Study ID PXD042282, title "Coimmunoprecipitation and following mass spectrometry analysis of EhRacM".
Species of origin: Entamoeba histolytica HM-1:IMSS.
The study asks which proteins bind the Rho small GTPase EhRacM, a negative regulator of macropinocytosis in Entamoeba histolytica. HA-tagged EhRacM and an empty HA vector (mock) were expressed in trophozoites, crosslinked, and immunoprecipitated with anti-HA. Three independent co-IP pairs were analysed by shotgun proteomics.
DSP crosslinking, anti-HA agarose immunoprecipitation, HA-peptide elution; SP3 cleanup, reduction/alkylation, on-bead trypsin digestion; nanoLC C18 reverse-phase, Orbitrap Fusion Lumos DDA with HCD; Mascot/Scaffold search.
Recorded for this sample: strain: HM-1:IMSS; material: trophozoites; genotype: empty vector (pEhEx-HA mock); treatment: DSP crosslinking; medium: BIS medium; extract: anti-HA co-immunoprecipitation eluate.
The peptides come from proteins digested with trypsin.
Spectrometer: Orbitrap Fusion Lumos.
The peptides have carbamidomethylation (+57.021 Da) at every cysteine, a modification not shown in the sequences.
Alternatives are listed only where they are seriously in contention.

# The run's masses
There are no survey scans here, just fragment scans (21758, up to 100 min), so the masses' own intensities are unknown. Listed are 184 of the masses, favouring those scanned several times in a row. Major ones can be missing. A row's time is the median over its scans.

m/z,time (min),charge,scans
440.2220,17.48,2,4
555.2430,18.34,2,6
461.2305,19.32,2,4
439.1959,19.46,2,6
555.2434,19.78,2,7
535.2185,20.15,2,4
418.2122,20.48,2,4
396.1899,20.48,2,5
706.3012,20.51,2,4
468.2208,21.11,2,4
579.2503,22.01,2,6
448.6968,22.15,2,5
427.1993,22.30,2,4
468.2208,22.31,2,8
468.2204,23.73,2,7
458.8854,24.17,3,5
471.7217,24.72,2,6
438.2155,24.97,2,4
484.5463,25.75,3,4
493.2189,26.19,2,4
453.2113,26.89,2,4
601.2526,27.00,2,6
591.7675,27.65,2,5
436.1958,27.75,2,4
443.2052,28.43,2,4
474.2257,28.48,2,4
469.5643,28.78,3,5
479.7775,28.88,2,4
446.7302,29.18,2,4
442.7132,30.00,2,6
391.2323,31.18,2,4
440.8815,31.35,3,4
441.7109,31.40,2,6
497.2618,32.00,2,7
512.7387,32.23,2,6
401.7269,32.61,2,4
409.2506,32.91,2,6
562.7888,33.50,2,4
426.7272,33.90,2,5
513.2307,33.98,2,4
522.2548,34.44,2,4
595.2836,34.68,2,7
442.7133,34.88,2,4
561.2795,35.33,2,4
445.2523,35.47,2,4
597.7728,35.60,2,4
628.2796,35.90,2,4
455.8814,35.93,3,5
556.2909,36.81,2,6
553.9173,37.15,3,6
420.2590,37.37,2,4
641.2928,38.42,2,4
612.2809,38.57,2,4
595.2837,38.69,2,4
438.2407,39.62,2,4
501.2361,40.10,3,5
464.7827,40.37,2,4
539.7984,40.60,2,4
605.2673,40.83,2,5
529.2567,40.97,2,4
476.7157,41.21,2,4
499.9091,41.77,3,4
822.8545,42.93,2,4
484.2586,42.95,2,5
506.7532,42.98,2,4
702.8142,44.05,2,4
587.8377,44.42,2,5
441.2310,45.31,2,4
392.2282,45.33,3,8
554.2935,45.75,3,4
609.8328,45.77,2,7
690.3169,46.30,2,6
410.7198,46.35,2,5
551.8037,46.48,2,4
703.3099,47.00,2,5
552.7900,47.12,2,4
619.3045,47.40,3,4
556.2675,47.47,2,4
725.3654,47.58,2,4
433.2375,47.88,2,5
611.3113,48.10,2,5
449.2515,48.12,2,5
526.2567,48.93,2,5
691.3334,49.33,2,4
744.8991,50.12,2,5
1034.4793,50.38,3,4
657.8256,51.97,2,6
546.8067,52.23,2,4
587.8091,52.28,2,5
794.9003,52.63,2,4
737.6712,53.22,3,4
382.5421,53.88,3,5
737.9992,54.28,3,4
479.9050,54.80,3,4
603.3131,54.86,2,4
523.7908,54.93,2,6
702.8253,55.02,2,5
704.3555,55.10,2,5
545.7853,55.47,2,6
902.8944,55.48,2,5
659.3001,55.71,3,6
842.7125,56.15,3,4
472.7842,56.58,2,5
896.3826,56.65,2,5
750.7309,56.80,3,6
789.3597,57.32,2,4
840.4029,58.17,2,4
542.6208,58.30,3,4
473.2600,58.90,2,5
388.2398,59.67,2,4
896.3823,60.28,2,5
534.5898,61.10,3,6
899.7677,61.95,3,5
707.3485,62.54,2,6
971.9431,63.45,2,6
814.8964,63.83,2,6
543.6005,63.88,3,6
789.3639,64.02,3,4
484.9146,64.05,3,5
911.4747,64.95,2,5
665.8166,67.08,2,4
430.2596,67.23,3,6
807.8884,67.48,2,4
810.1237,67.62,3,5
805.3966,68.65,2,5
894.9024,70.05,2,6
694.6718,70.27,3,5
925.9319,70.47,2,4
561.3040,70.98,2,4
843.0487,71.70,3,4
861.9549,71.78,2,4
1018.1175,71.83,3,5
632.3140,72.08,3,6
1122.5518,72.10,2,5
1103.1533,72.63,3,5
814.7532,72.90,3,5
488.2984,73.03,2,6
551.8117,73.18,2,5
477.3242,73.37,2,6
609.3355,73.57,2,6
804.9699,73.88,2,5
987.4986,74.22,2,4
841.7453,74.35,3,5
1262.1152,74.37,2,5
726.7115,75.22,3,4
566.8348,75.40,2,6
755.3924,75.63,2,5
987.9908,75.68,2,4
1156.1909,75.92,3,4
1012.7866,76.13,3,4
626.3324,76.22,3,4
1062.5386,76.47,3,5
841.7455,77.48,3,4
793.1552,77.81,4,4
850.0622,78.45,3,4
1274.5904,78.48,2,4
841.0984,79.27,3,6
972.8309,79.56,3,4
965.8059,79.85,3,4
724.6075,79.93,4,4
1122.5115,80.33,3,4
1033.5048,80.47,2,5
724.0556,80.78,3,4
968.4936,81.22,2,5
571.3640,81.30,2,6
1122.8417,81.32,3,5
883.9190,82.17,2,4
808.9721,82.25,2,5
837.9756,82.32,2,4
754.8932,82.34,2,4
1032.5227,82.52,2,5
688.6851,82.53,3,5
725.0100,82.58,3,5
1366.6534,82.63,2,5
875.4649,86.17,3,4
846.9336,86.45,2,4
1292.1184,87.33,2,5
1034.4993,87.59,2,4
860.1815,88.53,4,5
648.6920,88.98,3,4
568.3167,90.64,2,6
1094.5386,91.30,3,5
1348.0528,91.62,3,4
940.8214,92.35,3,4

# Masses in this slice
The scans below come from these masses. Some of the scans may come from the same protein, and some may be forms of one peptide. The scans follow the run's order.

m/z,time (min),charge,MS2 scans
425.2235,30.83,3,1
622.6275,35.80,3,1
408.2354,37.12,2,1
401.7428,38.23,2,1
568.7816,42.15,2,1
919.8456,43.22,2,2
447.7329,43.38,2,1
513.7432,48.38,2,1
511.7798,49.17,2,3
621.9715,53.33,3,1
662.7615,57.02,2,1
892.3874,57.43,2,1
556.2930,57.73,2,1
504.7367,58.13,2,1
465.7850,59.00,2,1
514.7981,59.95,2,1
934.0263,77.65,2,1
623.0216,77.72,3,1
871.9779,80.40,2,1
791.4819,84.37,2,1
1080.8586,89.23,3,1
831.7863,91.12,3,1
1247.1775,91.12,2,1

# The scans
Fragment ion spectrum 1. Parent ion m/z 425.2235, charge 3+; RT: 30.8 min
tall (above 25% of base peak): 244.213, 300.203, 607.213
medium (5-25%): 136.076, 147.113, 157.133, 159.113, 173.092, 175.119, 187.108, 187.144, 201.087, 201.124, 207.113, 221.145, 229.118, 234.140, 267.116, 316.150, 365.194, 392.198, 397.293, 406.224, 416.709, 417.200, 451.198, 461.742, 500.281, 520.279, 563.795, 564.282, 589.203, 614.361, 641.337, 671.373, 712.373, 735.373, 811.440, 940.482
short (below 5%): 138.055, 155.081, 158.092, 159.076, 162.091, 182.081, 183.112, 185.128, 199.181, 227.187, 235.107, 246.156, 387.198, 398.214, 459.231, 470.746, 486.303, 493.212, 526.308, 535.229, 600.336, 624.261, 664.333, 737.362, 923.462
Proposed peptide: FSVEVADKNHK
Probability: 99%
Not ruled out: none in contention
Fragment assignments:
147.11  y1
207.11  a2
235.11  b2
398.21  y3
406.22  y7^2
461.74  y8-18^2
470.75  y8^2
520.28  y9^2
526.31  y4
563.80  y10^2
564.28  b10^2
641.34  y5
712.37  y6
811.44  y7
923.46  y8-17
940.48  y8

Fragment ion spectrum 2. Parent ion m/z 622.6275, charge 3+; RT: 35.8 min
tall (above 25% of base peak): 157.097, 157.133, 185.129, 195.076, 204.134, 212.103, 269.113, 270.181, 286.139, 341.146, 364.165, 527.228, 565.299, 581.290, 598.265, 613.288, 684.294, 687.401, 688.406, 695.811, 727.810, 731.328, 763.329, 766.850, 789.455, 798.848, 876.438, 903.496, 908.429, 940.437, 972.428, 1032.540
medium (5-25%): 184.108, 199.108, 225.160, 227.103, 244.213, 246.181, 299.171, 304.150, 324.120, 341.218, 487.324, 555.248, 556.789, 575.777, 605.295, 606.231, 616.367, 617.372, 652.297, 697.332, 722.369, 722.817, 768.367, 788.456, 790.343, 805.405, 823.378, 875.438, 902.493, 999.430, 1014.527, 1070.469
Proposed peptide: GVIAASSGNHGM[Oxidation]AVAYCGK
Probability: 99%
Not ruled out: none in contention
Fragment assignments:
157.10  b2
204.13  y2
270.18  b3
341.22  b4
364.17  y3
527.23  y4
555.25  y10^2
598.27  y5
652.30  y13-64^2
684.29  y13^2
695.81  y14-64^2
697.33  y6
727.81  y14^2
731.33  y15-64^2
763.33  y15^2
766.85  y16-64^2
768.37  y7
798.85  y16^2
876.44  b10-18
908.43  y9-64
972.43  y9
Probable second peptide in the scan: NPENTAEIQVK (2+, m/z 621.82): b2 212.10, y2 246.18, b3 341.15, y4 487.32, y5 616.37, y6 687.40, y7 788.46, y8 902.49

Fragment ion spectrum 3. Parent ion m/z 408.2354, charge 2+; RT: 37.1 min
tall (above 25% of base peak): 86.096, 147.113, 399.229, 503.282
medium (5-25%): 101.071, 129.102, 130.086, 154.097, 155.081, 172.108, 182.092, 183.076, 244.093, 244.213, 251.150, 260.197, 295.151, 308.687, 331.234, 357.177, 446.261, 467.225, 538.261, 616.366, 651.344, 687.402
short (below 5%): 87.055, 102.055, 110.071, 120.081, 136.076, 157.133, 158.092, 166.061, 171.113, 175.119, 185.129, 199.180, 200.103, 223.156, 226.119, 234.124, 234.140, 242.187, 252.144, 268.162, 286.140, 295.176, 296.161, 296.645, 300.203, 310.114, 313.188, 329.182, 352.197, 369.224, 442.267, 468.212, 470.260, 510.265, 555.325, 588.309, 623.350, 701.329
Proposed peptide: QALGDALK
Probability: 99%
Not ruled out: none in contention
Fragment assignments:
86.10  imm. L/I
101.07  a1
129.10  y1-18
130.09  y1-17
147.11  y1
157.13  AL-28 internal
171.11  LG internal
172.11  a2
182.09  b2-18
183.08  b2-17
185.13  AL internal
200.10  b2
242.19  y2-18
244.09  GDA internal
252.14  y5^2
260.20  y2
286.14  LGD internal
295.18  b3-18
296.16  b3-17
308.69  y6^2
313.19  b3
331.23  y3
352.20  b4-18
357.18  ALGD internal
399.23  parent-18^2
446.26  y4
467.23  b5-18
468.21  b5-17
503.28  y5
538.26  b6-18
616.37  y6
651.34  b7-18
687.40  y7

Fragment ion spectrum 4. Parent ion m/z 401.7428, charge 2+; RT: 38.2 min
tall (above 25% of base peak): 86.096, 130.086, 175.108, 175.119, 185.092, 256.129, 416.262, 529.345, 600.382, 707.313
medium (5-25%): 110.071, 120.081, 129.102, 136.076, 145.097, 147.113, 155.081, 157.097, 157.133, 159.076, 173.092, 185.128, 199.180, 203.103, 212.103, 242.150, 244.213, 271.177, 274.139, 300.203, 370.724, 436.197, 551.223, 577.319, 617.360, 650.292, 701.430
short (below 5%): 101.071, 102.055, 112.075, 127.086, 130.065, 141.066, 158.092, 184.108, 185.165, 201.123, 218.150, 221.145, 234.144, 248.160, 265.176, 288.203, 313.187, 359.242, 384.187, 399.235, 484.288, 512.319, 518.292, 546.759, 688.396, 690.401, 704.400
Proposed peptide: TTAIGALR
Probability: 99%
Not ruled out: none in contention
Fragment assignments:
86.10  imm. L/I
145.10  TA-28 internal
155.08  TA-18 internal
157.13  AI-28 internal
158.09  y1-17
173.09  TA internal
175.11  a2
175.12  y1
185.09  b2-18
185.13  AI internal
203.10  b2
242.15  AIG internal
256.13  b3-18
265.18  y5^2
271.18  y2-17
274.14  b3
288.20  y2
313.19  AIGA internal
359.24  y3
399.24  y4-17
416.26  y4
512.32  y5-17
529.35  y5
600.38  y6
701.43  y7

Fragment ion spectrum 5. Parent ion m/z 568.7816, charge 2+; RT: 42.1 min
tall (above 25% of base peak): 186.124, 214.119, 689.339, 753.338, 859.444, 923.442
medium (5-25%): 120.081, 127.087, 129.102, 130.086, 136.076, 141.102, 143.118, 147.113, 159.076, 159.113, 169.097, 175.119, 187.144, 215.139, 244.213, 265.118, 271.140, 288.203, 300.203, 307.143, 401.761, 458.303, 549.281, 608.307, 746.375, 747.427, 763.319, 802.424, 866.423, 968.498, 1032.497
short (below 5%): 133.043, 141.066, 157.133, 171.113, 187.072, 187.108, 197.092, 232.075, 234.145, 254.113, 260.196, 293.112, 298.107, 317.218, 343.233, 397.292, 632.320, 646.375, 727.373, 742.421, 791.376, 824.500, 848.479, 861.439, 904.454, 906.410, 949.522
Proposed peptide: NVGIGM[Oxidation]CTIR
Probability: 99%
Not ruled out: none in contention
Fragment assignments:
133.04  imm. C(cam)
143.12  GI-28 internal
171.11  GI internal
175.12  y1
186.12  a2
187.14  TI-28 internal
197.09  b2-17
214.12  b2
215.14  TI internal
254.11  b3-17
271.14  b3
288.20  y2
549.28  y4
632.32  y5-64
689.34  y6-64
753.34  y6
802.42  y7-64
859.44  y8-64
866.42  y7
906.41  y8-17
923.44  y8

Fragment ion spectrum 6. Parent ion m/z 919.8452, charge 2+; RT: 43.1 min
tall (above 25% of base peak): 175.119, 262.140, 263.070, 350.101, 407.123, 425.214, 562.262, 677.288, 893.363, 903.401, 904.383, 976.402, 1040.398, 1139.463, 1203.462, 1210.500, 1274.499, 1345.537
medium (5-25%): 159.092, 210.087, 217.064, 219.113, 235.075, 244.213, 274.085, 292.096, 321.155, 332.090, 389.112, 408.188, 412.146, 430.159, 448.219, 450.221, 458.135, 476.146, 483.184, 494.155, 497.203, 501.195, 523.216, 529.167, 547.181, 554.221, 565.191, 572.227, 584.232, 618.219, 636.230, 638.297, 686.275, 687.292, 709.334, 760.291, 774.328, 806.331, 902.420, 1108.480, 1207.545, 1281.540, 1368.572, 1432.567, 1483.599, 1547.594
Proposed peptide: GSM[Oxidation]DSAAYM[Oxidation]SEDNWDK
Probability: 99%
Not ruled out: none in contention
Fragment assignments:
159.09  imm. W
217.06  SM[Oxidation]-18 internal
235.08  SM[Oxidation] internal
262.14  y2
263.07  M[Oxidation]D internal
274.09  b3-18
292.10  b3
332.09  SM[Oxidation]D-18 internal
350.10  SM[Oxidation]D internal
389.11  b4-18
407.12  b4
430.16  b5-64
448.22  y3
476.15  b5-18
494.16  b5
501.20  b6-64
547.18  b6-18
562.26  y4
565.19  b6
572.23  b7-64
618.22  b7-18
636.23  b7
677.29  y5
806.33  y6
893.36  y7
976.40  y8-64
1040.40  y8
1139.46  y9-64
1203.46  y9
1210.50  y10-64
1274.50  y10
1281.54  y11-64
1345.54  y11
1368.57  y12-64
1432.57  y12
1483.60  y13-64
1547.59  y13

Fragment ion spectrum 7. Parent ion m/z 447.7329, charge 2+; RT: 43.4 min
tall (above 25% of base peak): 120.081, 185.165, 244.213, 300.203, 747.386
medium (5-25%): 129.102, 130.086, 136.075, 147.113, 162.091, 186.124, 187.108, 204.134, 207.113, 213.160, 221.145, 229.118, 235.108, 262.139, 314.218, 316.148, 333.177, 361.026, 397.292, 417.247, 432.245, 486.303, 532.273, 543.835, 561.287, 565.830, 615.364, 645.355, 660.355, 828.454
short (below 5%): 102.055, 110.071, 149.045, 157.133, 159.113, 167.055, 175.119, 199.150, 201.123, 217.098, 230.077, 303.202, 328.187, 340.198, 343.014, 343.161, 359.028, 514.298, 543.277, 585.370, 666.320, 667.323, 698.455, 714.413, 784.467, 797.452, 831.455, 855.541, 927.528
Compared with scan 1, the neutral mass is about 379.20 Da lighter. Shared peaks include scan 1's b2 and y1. Moved by the same mass: scan 1's y5 to 262.14 (y2 here), y6 to 333.18 (y3 here), y7 to 432.25 (y4 here), y8 to 561.29 (y5 here).
Proposed peptide: FSVEVADK
Probability: 99%
Not ruled out: none in contention
Fragment assignments:
102.06  imm. E
120.08  imm. F
129.10  y1-18
130.09  y1-17
147.11  y1
159.11  SV-28 internal
187.11  SV internal
201.12  VE-28 internal
207.11  a2
217.10  b2-18
229.12  VE internal
235.11  b2
262.14  y2
316.15  y3-17
328.19  VEV internal
333.18  y3
432.25  y4
543.28  y5-18
561.29  y5
660.36  y6
747.39  y7

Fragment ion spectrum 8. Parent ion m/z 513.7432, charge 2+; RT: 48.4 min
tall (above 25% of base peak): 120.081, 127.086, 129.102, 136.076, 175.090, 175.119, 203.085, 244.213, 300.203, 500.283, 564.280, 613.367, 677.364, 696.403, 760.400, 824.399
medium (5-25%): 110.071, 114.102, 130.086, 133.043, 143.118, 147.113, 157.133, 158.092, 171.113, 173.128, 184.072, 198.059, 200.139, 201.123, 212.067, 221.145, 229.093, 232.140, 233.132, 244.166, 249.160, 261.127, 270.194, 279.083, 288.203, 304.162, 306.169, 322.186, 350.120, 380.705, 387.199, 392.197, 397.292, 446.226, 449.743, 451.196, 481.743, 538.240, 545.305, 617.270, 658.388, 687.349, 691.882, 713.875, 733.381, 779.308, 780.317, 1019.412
Proposed peptide: AMM[Oxidation]LLM[Oxidation]ER
Probability: 99%
Not ruled out: none in contention
Fragment assignments:
158.09  y1-17
175.09  a2
175.12  y1
203.09  b2
304.16  y2
350.12  b3
387.20  y3-64
451.20  y3
481.74  parent-64^2
500.28  y4-64
564.28  y4
613.37  y5-64
677.36  y5
760.40  y6-64
824.40  y6

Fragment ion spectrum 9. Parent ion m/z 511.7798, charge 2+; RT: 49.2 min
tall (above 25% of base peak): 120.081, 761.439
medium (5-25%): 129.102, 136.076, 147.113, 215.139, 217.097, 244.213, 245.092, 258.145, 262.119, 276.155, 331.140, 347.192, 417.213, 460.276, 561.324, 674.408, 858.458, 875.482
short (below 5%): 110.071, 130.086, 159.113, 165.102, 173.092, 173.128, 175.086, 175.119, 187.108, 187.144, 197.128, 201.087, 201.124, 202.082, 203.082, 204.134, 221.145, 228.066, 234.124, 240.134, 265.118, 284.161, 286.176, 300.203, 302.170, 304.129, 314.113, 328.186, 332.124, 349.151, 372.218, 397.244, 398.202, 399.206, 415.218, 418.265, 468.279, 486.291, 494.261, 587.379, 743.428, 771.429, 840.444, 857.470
Proposed peptide: FNSLTLAEK
Probability: 99%
Not ruled out: none in contention
Fragment assignments:
120.08  imm. F
129.10  y1-18
130.09  y1-17
147.11  y1
173.09  AE-28 internal
173.13  SL-28 internal
187.14  LT-28 internal
197.13  LT-18 internal
201.09  AE internal
201.12  SL internal
202.08  NS internal
215.14  LT internal
234.12  a2
245.09  b2-17
258.15  y2-18
262.12  b2
276.16  y2
284.16  SLT-18 internal
286.18  TLA internal
302.17  SLT internal
331.14  b3-18
332.12  b3-17
347.19  y3
349.15  b3
372.22  y7-18^2
415.22  TLAE internal
460.28  y4
561.32  y5
674.41  y6
743.43  y7-18
761.44  y7
857.47  y8-18
858.46  y8-17
875.48  y8

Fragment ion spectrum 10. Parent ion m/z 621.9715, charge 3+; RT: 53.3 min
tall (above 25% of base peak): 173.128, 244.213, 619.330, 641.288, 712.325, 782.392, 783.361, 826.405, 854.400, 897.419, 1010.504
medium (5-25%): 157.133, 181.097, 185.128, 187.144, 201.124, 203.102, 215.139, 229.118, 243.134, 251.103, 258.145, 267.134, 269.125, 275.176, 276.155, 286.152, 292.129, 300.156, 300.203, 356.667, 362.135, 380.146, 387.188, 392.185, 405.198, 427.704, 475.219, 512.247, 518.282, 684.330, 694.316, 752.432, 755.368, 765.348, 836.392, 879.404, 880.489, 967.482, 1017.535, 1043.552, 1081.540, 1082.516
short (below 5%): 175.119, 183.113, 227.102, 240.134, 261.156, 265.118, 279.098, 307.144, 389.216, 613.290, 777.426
Proposed peptide: ERPEEAAALDYTIEEK
Probability: 99%
Not ruled out: none in contention
Fragment assignments:
157.13  AL-28 internal
185.13  AL internal
187.14  TI-28 internal
201.12  LD-28 internal
203.10  y3^2
215.14  TI internal
227.10  PE internal
229.12  LD internal
243.13  IE internal
251.10  DY-28 internal
258.15  y2-18
265.12  YT internal
269.13  b2-17
276.16  y2
279.10  DY internal
286.15  b2
300.16  ALD internal
356.67  b6^2
362.14  DYT-18 internal
380.15  DYT internal
387.19  y3-18
392.19  b7^2
405.20  y3
427.70  b8^2
512.25  b4
518.28  y4
613.29  a5
619.33  y5
641.29  b5
684.33  a6
694.32  b6-18
712.33  b6
755.37  a7
765.35  b7-18
782.39  y6
783.36  b7
826.41  a8
836.39  b8-18
854.40  b8
879.40  y7-18
897.42  y7
967.48  b9
1010.50  y8
1081.54  y9
1082.52  b10

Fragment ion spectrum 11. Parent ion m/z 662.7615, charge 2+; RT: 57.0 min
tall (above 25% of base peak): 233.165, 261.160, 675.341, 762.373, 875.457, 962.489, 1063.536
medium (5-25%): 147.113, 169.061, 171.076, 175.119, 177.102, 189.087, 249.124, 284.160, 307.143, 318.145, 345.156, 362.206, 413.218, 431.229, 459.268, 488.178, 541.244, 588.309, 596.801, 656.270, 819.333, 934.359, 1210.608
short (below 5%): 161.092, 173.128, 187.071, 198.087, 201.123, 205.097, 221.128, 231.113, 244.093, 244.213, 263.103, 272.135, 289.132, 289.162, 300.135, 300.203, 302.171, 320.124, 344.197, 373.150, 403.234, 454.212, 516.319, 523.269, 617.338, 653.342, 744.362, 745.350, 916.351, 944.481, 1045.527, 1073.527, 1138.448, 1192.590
Proposed peptide: EGGFDYDSFCK
Probability: 99%
Not ruled out: none in contention
Fragment assignments:
147.11  y1
169.06  b2-18
187.07  b2
244.09  b3
289.13  y2-18
307.14  y2
320.12  y5-17^2
373.15  b4-18
454.21  y3
488.18  b5-18
541.24  y4
656.27  y5
819.33  y6
916.35  y7-18
934.36  y7
1138.45  y9

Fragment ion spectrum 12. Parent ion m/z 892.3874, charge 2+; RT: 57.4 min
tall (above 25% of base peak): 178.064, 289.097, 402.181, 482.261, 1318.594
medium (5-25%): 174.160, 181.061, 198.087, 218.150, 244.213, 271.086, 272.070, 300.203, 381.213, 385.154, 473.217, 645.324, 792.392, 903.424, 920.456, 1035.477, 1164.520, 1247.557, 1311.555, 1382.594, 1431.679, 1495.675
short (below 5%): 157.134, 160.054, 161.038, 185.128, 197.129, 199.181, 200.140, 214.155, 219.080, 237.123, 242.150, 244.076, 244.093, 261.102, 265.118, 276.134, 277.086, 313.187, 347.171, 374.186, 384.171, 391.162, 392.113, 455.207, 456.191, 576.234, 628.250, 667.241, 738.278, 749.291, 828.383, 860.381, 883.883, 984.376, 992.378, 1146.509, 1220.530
Proposed peptide: CQLAM[Oxidation]EDQFYTYAK
Probability: 99%
Not ruled out: none in contention
Fragment assignments:
157.13  LA-28 internal
185.13  LA internal
200.14  y2-18
214.16  QL-28 internal
218.15  y2
219.08  AM[Oxidation] internal
237.12  YT-28 internal
242.15  QL internal
244.09  DQ internal
261.10  a2
265.12  YT internal
271.09  b2-18
272.07  b2-17
276.13  QF internal
277.09  M[Oxidation]E internal
289.10  b2
313.19  QLA internal
374.19  a3
381.21  y3
384.17  b3-18
385.15  b3-17
391.16  DQF internal
392.11  M[Oxidation]ED internal
402.18  b3
455.21  b4-18
456.19  b4-17
473.22  b4
482.26  y4
645.32  y5
749.29  b6
792.39  y6
860.38  parent-64^2
903.42  y7-17
920.46  y7
992.38  b8
1035.48  y8
1146.51  y9-18
1164.52  y9
1247.56  y10-64
1311.56  y10
1318.59  y11-64
1382.59  y11
1431.68  y12-64
1495.68  y12

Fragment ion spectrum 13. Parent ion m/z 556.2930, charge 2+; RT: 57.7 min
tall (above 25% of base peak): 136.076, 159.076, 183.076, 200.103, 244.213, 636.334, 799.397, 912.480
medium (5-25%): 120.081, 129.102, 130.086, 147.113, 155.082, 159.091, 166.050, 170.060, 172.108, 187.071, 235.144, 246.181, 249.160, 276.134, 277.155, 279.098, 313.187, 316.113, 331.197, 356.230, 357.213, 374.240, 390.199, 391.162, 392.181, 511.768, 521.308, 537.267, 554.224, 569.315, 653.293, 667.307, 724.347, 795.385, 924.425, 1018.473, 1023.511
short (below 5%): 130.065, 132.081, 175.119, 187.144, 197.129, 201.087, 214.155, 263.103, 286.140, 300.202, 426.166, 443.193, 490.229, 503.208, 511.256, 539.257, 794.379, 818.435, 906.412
Proposed peptide: AQLYDFQVK
Probability: 99%
Not ruled out: none in contention
Fragment assignments:
120.08  imm. F
129.10  y1-18
130.09  y1-17
136.08  imm. Y
147.11  y1
172.11  a2
183.08  b2-17
200.10  b2
246.18  y2
249.16  LY-28 internal
263.10  DF internal
276.13  FQ internal
277.16  LY internal
279.10  YD internal
313.19  b3
356.23  y3-18
357.21  y3-17
374.24  y3
391.16  DFQ internal
392.18  LYD internal
426.17  YDF internal
490.23  DFQV internal
511.77  y8-18^2
521.31  y4
554.22  YDFQ internal
636.33  y5
799.40  y6
912.48  y7
1023.51  y8-17

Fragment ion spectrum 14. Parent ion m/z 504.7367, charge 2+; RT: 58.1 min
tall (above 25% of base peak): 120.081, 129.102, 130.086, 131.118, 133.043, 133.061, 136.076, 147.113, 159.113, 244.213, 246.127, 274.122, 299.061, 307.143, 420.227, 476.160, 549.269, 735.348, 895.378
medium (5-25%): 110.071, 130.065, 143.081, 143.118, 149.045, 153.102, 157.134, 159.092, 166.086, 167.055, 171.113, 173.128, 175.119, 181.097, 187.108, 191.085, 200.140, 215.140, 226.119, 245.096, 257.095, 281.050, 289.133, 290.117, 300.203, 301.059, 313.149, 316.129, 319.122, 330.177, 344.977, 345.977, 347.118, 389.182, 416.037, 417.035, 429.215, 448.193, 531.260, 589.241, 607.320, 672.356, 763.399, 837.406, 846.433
Proposed peptide: LCWELCK
Probability: 99%
Not ruled out: none in contention
Fragment assignments:
129.10  y1-18
130.09  y1-17
133.04  imm. C(cam)
147.11  y1
159.09  imm. W
246.13  a2
274.12  b2
289.13  y2-18
290.12  y2-17
307.14  y2
420.23  y3
429.22  WEL internal
448.19  y6^2
476.16  CWE internal
531.26  y4-18
549.27  y4
589.24  b4
735.35  y5
895.38  y6

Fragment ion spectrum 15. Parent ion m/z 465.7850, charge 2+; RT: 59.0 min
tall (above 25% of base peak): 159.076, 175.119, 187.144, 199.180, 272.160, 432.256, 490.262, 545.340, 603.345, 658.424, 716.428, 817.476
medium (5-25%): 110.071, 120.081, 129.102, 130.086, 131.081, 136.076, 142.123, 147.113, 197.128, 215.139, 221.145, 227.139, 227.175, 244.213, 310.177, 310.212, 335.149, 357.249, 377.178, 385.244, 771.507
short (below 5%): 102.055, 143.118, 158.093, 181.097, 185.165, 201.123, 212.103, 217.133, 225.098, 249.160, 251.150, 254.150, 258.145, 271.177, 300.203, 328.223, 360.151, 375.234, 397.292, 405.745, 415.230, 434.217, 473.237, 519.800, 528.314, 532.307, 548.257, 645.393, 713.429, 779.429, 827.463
Proposed peptide: ITLILSDR
Probability: 99%
Not ruled out: none in contention
Fragment assignments:
158.09  y1-17
175.12  y1
187.14  a2
197.13  b2-18
215.14  b2
310.21  b3-18
328.22  b3
360.15  y3-17
377.18  y3
473.24  y4-17
490.26  y4
603.35  y5
716.43  y6
817.48  y7
Probable second peptide in the scan: SALIIGSIR (2+, m/z 465.29): b2 159.08, b3 272.16, y3 375.23, b4 385.24, y4 432.26, y5 545.34, y6 658.42, y7 771.51

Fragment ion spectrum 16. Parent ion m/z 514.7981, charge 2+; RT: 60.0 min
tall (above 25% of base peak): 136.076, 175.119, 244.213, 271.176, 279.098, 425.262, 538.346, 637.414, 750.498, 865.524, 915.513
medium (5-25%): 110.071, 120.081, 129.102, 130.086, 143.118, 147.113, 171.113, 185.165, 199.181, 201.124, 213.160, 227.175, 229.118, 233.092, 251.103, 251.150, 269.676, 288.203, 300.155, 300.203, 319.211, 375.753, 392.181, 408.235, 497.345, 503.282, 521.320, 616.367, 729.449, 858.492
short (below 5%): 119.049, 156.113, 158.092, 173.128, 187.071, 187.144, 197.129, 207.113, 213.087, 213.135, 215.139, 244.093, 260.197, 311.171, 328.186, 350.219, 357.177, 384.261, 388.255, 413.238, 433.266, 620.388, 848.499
Proposed peptide: YDLVLHLR
Probability: 99%
Not ruled out: none in contention
Fragment assignments:
110.07  imm. H
136.08  imm. Y
158.09  y1-17
175.12  y1
185.17  LV-28 internal
201.12  DL-28 internal
213.16  LV internal
229.12  DL internal
251.10  a2
251.15  LH internal
269.68  y4^2
271.18  y2-17
279.10  b2
288.20  y2
319.21  y5^2
328.19  DLV internal
350.22  VLH internal
375.75  y6^2
392.18  b3
408.24  y3-17
425.26  y3
433.27  y7^2
521.32  y4-17
538.35  y4
620.39  y5-17
637.41  y5
750.50  y6
848.50  y7-17
865.52  y7

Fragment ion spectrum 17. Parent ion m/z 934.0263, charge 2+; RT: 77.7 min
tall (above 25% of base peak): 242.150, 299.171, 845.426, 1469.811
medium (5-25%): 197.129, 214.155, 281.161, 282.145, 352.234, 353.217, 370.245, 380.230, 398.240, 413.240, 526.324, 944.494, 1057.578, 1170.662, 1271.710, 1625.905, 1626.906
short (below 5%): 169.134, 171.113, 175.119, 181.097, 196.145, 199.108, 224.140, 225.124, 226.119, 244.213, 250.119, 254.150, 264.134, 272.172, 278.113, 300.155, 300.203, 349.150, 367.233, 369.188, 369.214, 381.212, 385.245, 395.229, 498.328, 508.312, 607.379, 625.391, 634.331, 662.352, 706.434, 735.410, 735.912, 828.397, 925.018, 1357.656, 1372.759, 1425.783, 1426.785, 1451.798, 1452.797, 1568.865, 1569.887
Proposed peptide: QLGVPTTIIVPNFTNPR
Probability: 99%
Not ruled out: none in contention
Fragment assignments:
169.13  VP-28 internal
171.11  LG internal
175.12  y1
181.10  PT-18 internal
197.13  VP internal
199.11  PT internal
214.16  a2
224.14  b2-18
225.12  b2-17
242.15  b2
254.15  GVP internal
272.17  y2
281.16  b3-18
282.15  b3-17
299.17  b3
300.16  PTT internal
367.23  LGVP internal
369.19  y3-17
370.25  a4
380.23  b4-18
381.21  b4-17
398.24  b4
413.24  PTTI internal
526.32  PTTII internal
625.39  PTTIIV internal
634.33  y5
735.41  y13^2
735.91  y13^2 isotope
828.40  y7-17
845.43  y7
925.02  parent-18^2
944.49  y8
1057.58  y9
1170.66  y10
1271.71  y11
1372.76  y12
1451.80  y13-18
1452.80  y13-17
1469.81  y13
1625.91  y15
1626.91  y15 isotope

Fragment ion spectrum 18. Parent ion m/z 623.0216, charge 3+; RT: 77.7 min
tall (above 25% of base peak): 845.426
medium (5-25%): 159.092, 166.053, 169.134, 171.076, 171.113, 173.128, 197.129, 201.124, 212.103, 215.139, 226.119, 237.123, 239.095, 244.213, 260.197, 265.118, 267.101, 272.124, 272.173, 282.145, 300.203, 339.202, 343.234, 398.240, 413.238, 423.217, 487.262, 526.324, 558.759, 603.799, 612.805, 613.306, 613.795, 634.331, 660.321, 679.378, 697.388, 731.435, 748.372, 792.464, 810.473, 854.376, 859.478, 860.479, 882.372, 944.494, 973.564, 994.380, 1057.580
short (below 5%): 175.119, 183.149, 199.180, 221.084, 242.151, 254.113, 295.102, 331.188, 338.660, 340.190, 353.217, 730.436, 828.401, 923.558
The same neutral mass as scan 17, at another charge and at about the same time. Shared peaks include scan 17's b2, b4, y1, y2, y5, y7, y8 and y9.
Proposed peptide: QLGVPTTIIVPNFTNPR
Probability: 99%
Not ruled out: none in contention
Fragment assignments:
169.13  VP-28 internal
171.11  LG internal
175.12  y1
197.13  VP internal
212.10  PN internal
215.14  TI internal
242.15  b2
272.17  y2
282.15  b3-17
398.24  b4
413.24  PTTI internal
423.22  y7^2
487.26  y4
526.32  PTTII internal
634.33  y5
679.38  b7-18
697.39  b7
748.37  y6
792.46  b8-18
810.47  b8
828.40  y7-17
845.43  y7
923.56  b9
944.49  y8
1057.58  y9

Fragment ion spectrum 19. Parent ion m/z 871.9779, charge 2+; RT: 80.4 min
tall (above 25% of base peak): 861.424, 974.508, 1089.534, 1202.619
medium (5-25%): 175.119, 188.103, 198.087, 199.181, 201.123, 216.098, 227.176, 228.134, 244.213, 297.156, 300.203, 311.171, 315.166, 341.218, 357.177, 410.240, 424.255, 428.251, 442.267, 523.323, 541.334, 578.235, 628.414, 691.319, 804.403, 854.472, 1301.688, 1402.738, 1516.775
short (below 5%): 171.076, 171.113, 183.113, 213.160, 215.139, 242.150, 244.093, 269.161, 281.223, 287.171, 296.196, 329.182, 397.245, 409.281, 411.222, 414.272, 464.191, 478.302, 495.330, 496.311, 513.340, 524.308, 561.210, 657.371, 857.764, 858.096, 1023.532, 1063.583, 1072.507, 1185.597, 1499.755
Proposed peptide: LLNTVIDLGLINCER
Probability: 99%
Not ruled out: none in contention
Fragment assignments:
171.11  LG internal
175.12  y1
183.11  TV-18 internal
188.10  NT-28 internal
198.09  NT-18 internal
199.18  a2
201.12  TV internal
213.16  VI internal
216.10  NT internal
227.18  b2
228.13  LN internal
297.16  NTV-18 internal
311.17  LNT-18 internal
315.17  NTV internal
329.18  LNT internal
341.22  b3
414.27  a4
424.26  b4-18
428.25  LNTV internal
442.27  b4
464.19  y3
513.34  a5
523.32  b5-18
524.31  b5-17
541.33  b5
561.21  y4-17
578.24  y4
691.32  y5
804.40  y6
861.42  y7
974.51  y8
1072.51  y9-17
1089.53  y9
1185.60  y10-17
1202.62  y10
1301.69  y11
1402.74  y12
1499.76  y13-17
1516.78  y13

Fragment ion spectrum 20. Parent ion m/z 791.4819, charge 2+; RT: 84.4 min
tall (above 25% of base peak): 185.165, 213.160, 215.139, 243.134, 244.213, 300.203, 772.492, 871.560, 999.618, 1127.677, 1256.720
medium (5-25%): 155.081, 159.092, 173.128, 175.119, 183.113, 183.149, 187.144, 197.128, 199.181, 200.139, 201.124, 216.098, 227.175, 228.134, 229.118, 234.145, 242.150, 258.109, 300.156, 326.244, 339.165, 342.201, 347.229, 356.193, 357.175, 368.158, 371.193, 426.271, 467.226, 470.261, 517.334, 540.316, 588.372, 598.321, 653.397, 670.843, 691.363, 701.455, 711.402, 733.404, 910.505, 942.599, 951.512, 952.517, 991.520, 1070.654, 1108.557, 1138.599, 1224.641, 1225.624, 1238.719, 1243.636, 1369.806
Proposed peptide: VIIEGAGAVALAGLLSK
Probability: 99%
Not ruled out: none in contention
Fragment assignments:
173.13  LS-28 internal
183.11  LS-18 internal
185.17  a2
199.18  II-28 internal
201.12  LS internal
213.16  b2
215.14  IE-28 internal
227.18  II internal
228.13  GAV internal
234.15  y2
242.15  AVA internal
243.13  IE internal
258.11  EGA internal
300.16  IEG internal
326.24  b3
347.23  y3
371.19  IEGA internal
517.33  y5
588.37  y6
701.46  y7
711.40  b8
772.49  y8
871.56  y9
942.60  y10
999.62  y11
1070.65  y12
1127.68  y13
1238.72  y14-18
1256.72  y14
1369.81  y15

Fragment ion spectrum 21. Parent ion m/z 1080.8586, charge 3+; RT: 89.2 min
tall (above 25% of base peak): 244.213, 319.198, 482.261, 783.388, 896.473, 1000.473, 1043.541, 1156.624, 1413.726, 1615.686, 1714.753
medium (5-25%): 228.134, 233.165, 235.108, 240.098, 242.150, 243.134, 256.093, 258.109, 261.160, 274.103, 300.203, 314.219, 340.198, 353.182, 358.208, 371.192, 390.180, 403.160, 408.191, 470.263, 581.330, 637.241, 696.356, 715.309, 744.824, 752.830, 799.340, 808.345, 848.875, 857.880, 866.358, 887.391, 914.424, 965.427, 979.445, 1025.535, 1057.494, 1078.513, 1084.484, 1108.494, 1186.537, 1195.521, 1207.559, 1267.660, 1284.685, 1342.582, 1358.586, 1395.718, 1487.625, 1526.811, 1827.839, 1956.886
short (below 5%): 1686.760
Proposed peptide: DASFSEIHIGEGDEQVLEQIFLSDVYTAK
Probability: 99%
Not ruled out: none in contention
Fragment assignments:
228.13  QV internal
233.17  IF-28 internal
235.11  SF internal
240.10  EQ-18 internal
242.15  QI internal
243.13  EI internal
256.09  b3-18
258.11  EQ internal
261.16  IF internal
274.10  b3
319.20  y3
353.18  LEQ-18 internal
371.19  LEQ internal
403.16  b4-18
470.26  EQVL internal
482.26  y4
581.33  y5
637.24  b6
696.36  y6
783.39  y7
799.34  b15-18^2
808.35  b15^2
848.88  b16-18^2
857.88  b16^2
887.39  b8
896.47  y8
914.42  b17^2
1000.47  b9
1025.54  y9-18
1043.54  y9
1057.49  b10
1156.62  y10
1186.54  b11
1267.66  y11-17
1284.69  y11
1358.59  b13
1395.72  y12-18
1413.73  y12
1487.63  b14
1526.81  y13
1615.69  b15
1686.76  a16
1714.75  b16
1827.84  b17
1956.89  b18

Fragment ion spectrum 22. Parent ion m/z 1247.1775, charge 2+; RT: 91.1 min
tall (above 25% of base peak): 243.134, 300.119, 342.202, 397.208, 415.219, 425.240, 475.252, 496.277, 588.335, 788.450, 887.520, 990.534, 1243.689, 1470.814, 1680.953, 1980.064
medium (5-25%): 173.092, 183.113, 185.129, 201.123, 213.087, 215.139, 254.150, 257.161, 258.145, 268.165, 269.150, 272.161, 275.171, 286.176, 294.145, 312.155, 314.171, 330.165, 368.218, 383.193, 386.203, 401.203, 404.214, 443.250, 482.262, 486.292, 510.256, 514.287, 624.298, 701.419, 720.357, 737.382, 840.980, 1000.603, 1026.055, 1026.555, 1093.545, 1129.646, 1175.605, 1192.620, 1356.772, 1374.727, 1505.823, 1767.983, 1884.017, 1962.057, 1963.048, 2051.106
Proposed peptide: LEVTAPDSPINLNELVSIIAEQK
Probability: 99%
Not ruled out: none in contention
Fragment assignments:
173.09  TA internal
183.11  VT-18 internal
185.13  IA internal
201.12  VT internal
213.09  PD internal
215.14  a2
243.13  b2
254.15  VTA-18 internal
257.16  y2-18
258.15  y2-17
272.16  VTA internal
275.17  y2
300.12  PDS internal
312.16  EVT-18 internal
314.17  IAE internal
330.17  EVT internal
342.20  b3
386.20  y3-18
401.20  EVTA internal
404.21  y3
425.24  b4-18
443.25  b4
475.25  y4
486.29  a5
496.28  b5-18
510.26  PDSPI internal
514.29  b5
588.34  y5
624.30  PDSPIN internal
701.42  y6
788.45  y7
840.98  y15^2
887.52  y8
990.53  y18^2
1000.60  y9
1026.06  y19^2
1026.56  y19^2 isotope
1129.65  y10
1243.69  y11
1356.77  y12
1470.81  y13
1680.95  y15
1767.98  y16
1962.06  y18-18
1963.05  y18-17
1980.06  y18
2051.11  y19

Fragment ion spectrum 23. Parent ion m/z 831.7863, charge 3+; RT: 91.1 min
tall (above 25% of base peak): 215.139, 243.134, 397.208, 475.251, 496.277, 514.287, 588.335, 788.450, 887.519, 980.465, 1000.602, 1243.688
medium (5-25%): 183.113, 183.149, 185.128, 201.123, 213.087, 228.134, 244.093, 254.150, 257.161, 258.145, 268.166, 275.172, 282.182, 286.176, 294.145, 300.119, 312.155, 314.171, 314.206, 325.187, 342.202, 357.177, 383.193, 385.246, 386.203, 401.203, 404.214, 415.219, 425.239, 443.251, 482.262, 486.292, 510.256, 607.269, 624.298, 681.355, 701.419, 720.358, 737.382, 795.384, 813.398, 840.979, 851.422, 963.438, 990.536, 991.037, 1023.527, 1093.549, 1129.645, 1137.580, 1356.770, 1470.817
The same neutral mass as scan 22, at another charge and at about the same time. Recurring here: scan 22's y8, y9, y10, y11, y12, y13, y15^2 and y18^2.
Proposed peptide: LEVTAPDSPINLNELVSIIAEQK
Probability: 99%
Not ruled out: none in contention
Fragment assignments:
183.11  VT-18 internal
185.13  IA internal
201.12  VT internal
213.09  PD internal
215.14  a2
228.13  IN internal
243.13  b2
244.09  NE internal
257.16  y2-18
258.15  y2-17
275.17  y2
300.12  PDS internal
314.17  IAE internal
314.21  a3
325.19  PIN internal
342.20  b3
357.18  LNE internal
385.25  SIIA internal
386.20  y3-18
401.20  EVTA internal
404.21  y3
425.24  b4-18
443.25  b4
475.25  y4
486.29  a5
496.28  b5-18
510.26  PDSPI internal
514.29  b5
588.34  y5
624.30  PDSPIN internal
681.36  PINLNE internal
701.42  y6
788.45  y7
795.38  b8-18
813.40  b8
840.98  y15^2
887.52  y8
990.54  y18^2
991.04  y18^2 isotope
1000.60  y9
1023.53  b10
1129.65  y10
1137.58  b11
1243.69  y11
1356.77  y12
1470.82  y13

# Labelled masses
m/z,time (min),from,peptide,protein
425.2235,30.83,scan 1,FSVEVADKNHK,"Threonine dehydratase, putative (C4LUI9)"
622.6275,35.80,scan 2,GVIAASSGNHGM[Oxidation]AVAYCGK,"Threonine dehydratase, putative (C4LUI9)"
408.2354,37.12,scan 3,QALGDALK,"Threonine dehydratase, putative (C4LUI9)"
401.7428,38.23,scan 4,TTAIGALR,NadR/Ttd14 AAA domain-containing protein (C4M3E2)
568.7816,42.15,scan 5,NVGIGM[Oxidation]CTIR,"Threonine dehydratase, putative (C4LUI9)"
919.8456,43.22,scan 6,GSM[Oxidation]DSAAYM[Oxidation]SEDNWDK,NadR/Ttd14 AAA domain-containing protein (C4M3E2)
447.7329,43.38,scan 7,FSVEVADK,"Threonine dehydratase, putative (C4LUI9)"
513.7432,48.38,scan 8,AMM[Oxidation]LLM[Oxidation]ER,"Threonine dehydratase, putative (C4LUI9)"
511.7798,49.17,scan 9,FNSLTLAEK,"Threonine dehydratase, putative (C4LUI9)"
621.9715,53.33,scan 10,ERPEEAAALDYTIEEK,NadR/Ttd14 AAA domain-containing protein (C4M3E2)
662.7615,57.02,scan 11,EGGFDYDSFCK,NadR/Ttd14 AAA domain-containing protein (C4M3E2)
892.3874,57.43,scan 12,CQLAM[Oxidation]EDQFYTYAK,NadR/Ttd14 AAA domain-containing protein (C4M3E2)
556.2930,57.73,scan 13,AQLYDFQVK,"Threonine dehydratase, putative (C4LUI9)"
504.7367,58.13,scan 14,LCWELCK,NadR/Ttd14 AAA domain-containing protein (C4M3E2)
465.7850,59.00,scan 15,ITLILSDR,NadR/Ttd14 AAA domain-containing protein (C4M3E2)
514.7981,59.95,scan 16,YDLVLHLR,NadR/Ttd14 AAA domain-containing protein (C4M3E2)
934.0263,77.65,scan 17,QLGVPTTIIVPNFTNPR,"Threonine dehydratase, putative (C4LUI9)"
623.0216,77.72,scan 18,QLGVPTTIIVPNFTNPR,"Threonine dehydratase, putative (C4LUI9)"
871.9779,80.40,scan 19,LLNTVIDLGLINCER,"Threonine dehydratase, putative (C4LUI9)"
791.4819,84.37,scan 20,VIIEGAGAVALAGLLSK,"Threonine dehydratase, putative (C4LUI9)"
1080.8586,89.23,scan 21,DASFSEIHIGEGDEQVLEQIFLSDVYTAK,"Threonine dehydratase, putative (C4LUI9)"
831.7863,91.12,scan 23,LEVTAPDSPINLNELVSIIAEQK,"Threonine dehydratase, putative (C4LUI9)"
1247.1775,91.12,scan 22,LEVTAPDSPINLNELVSIIAEQK,"Threonine dehydratase, putative (C4LUI9)"

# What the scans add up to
- Scans 1, 2, 3, 5, 7, 8, 9, 13, 17, 18, 19, 20, 21, 22 and 23: 13 peptides of Threonine dehydratase, putative (EHI_049910, C4LUI9). These scans cover residues 13-41, 89-97, 100-135, 292-299, 302-318, 341-355, 359-390 and 392-420 of its 429 residues.
- Scans 4, 6, 10, 11, 12, 14, 15 and 16: 8 peptides of NadR/Ttd14 AAA domain-containing protein (EHI_095850, C4M3E2). These scans cover residues 78-84, 87-100, 106-129, 133-143, 146-161 and 173-188 of its 240 residues.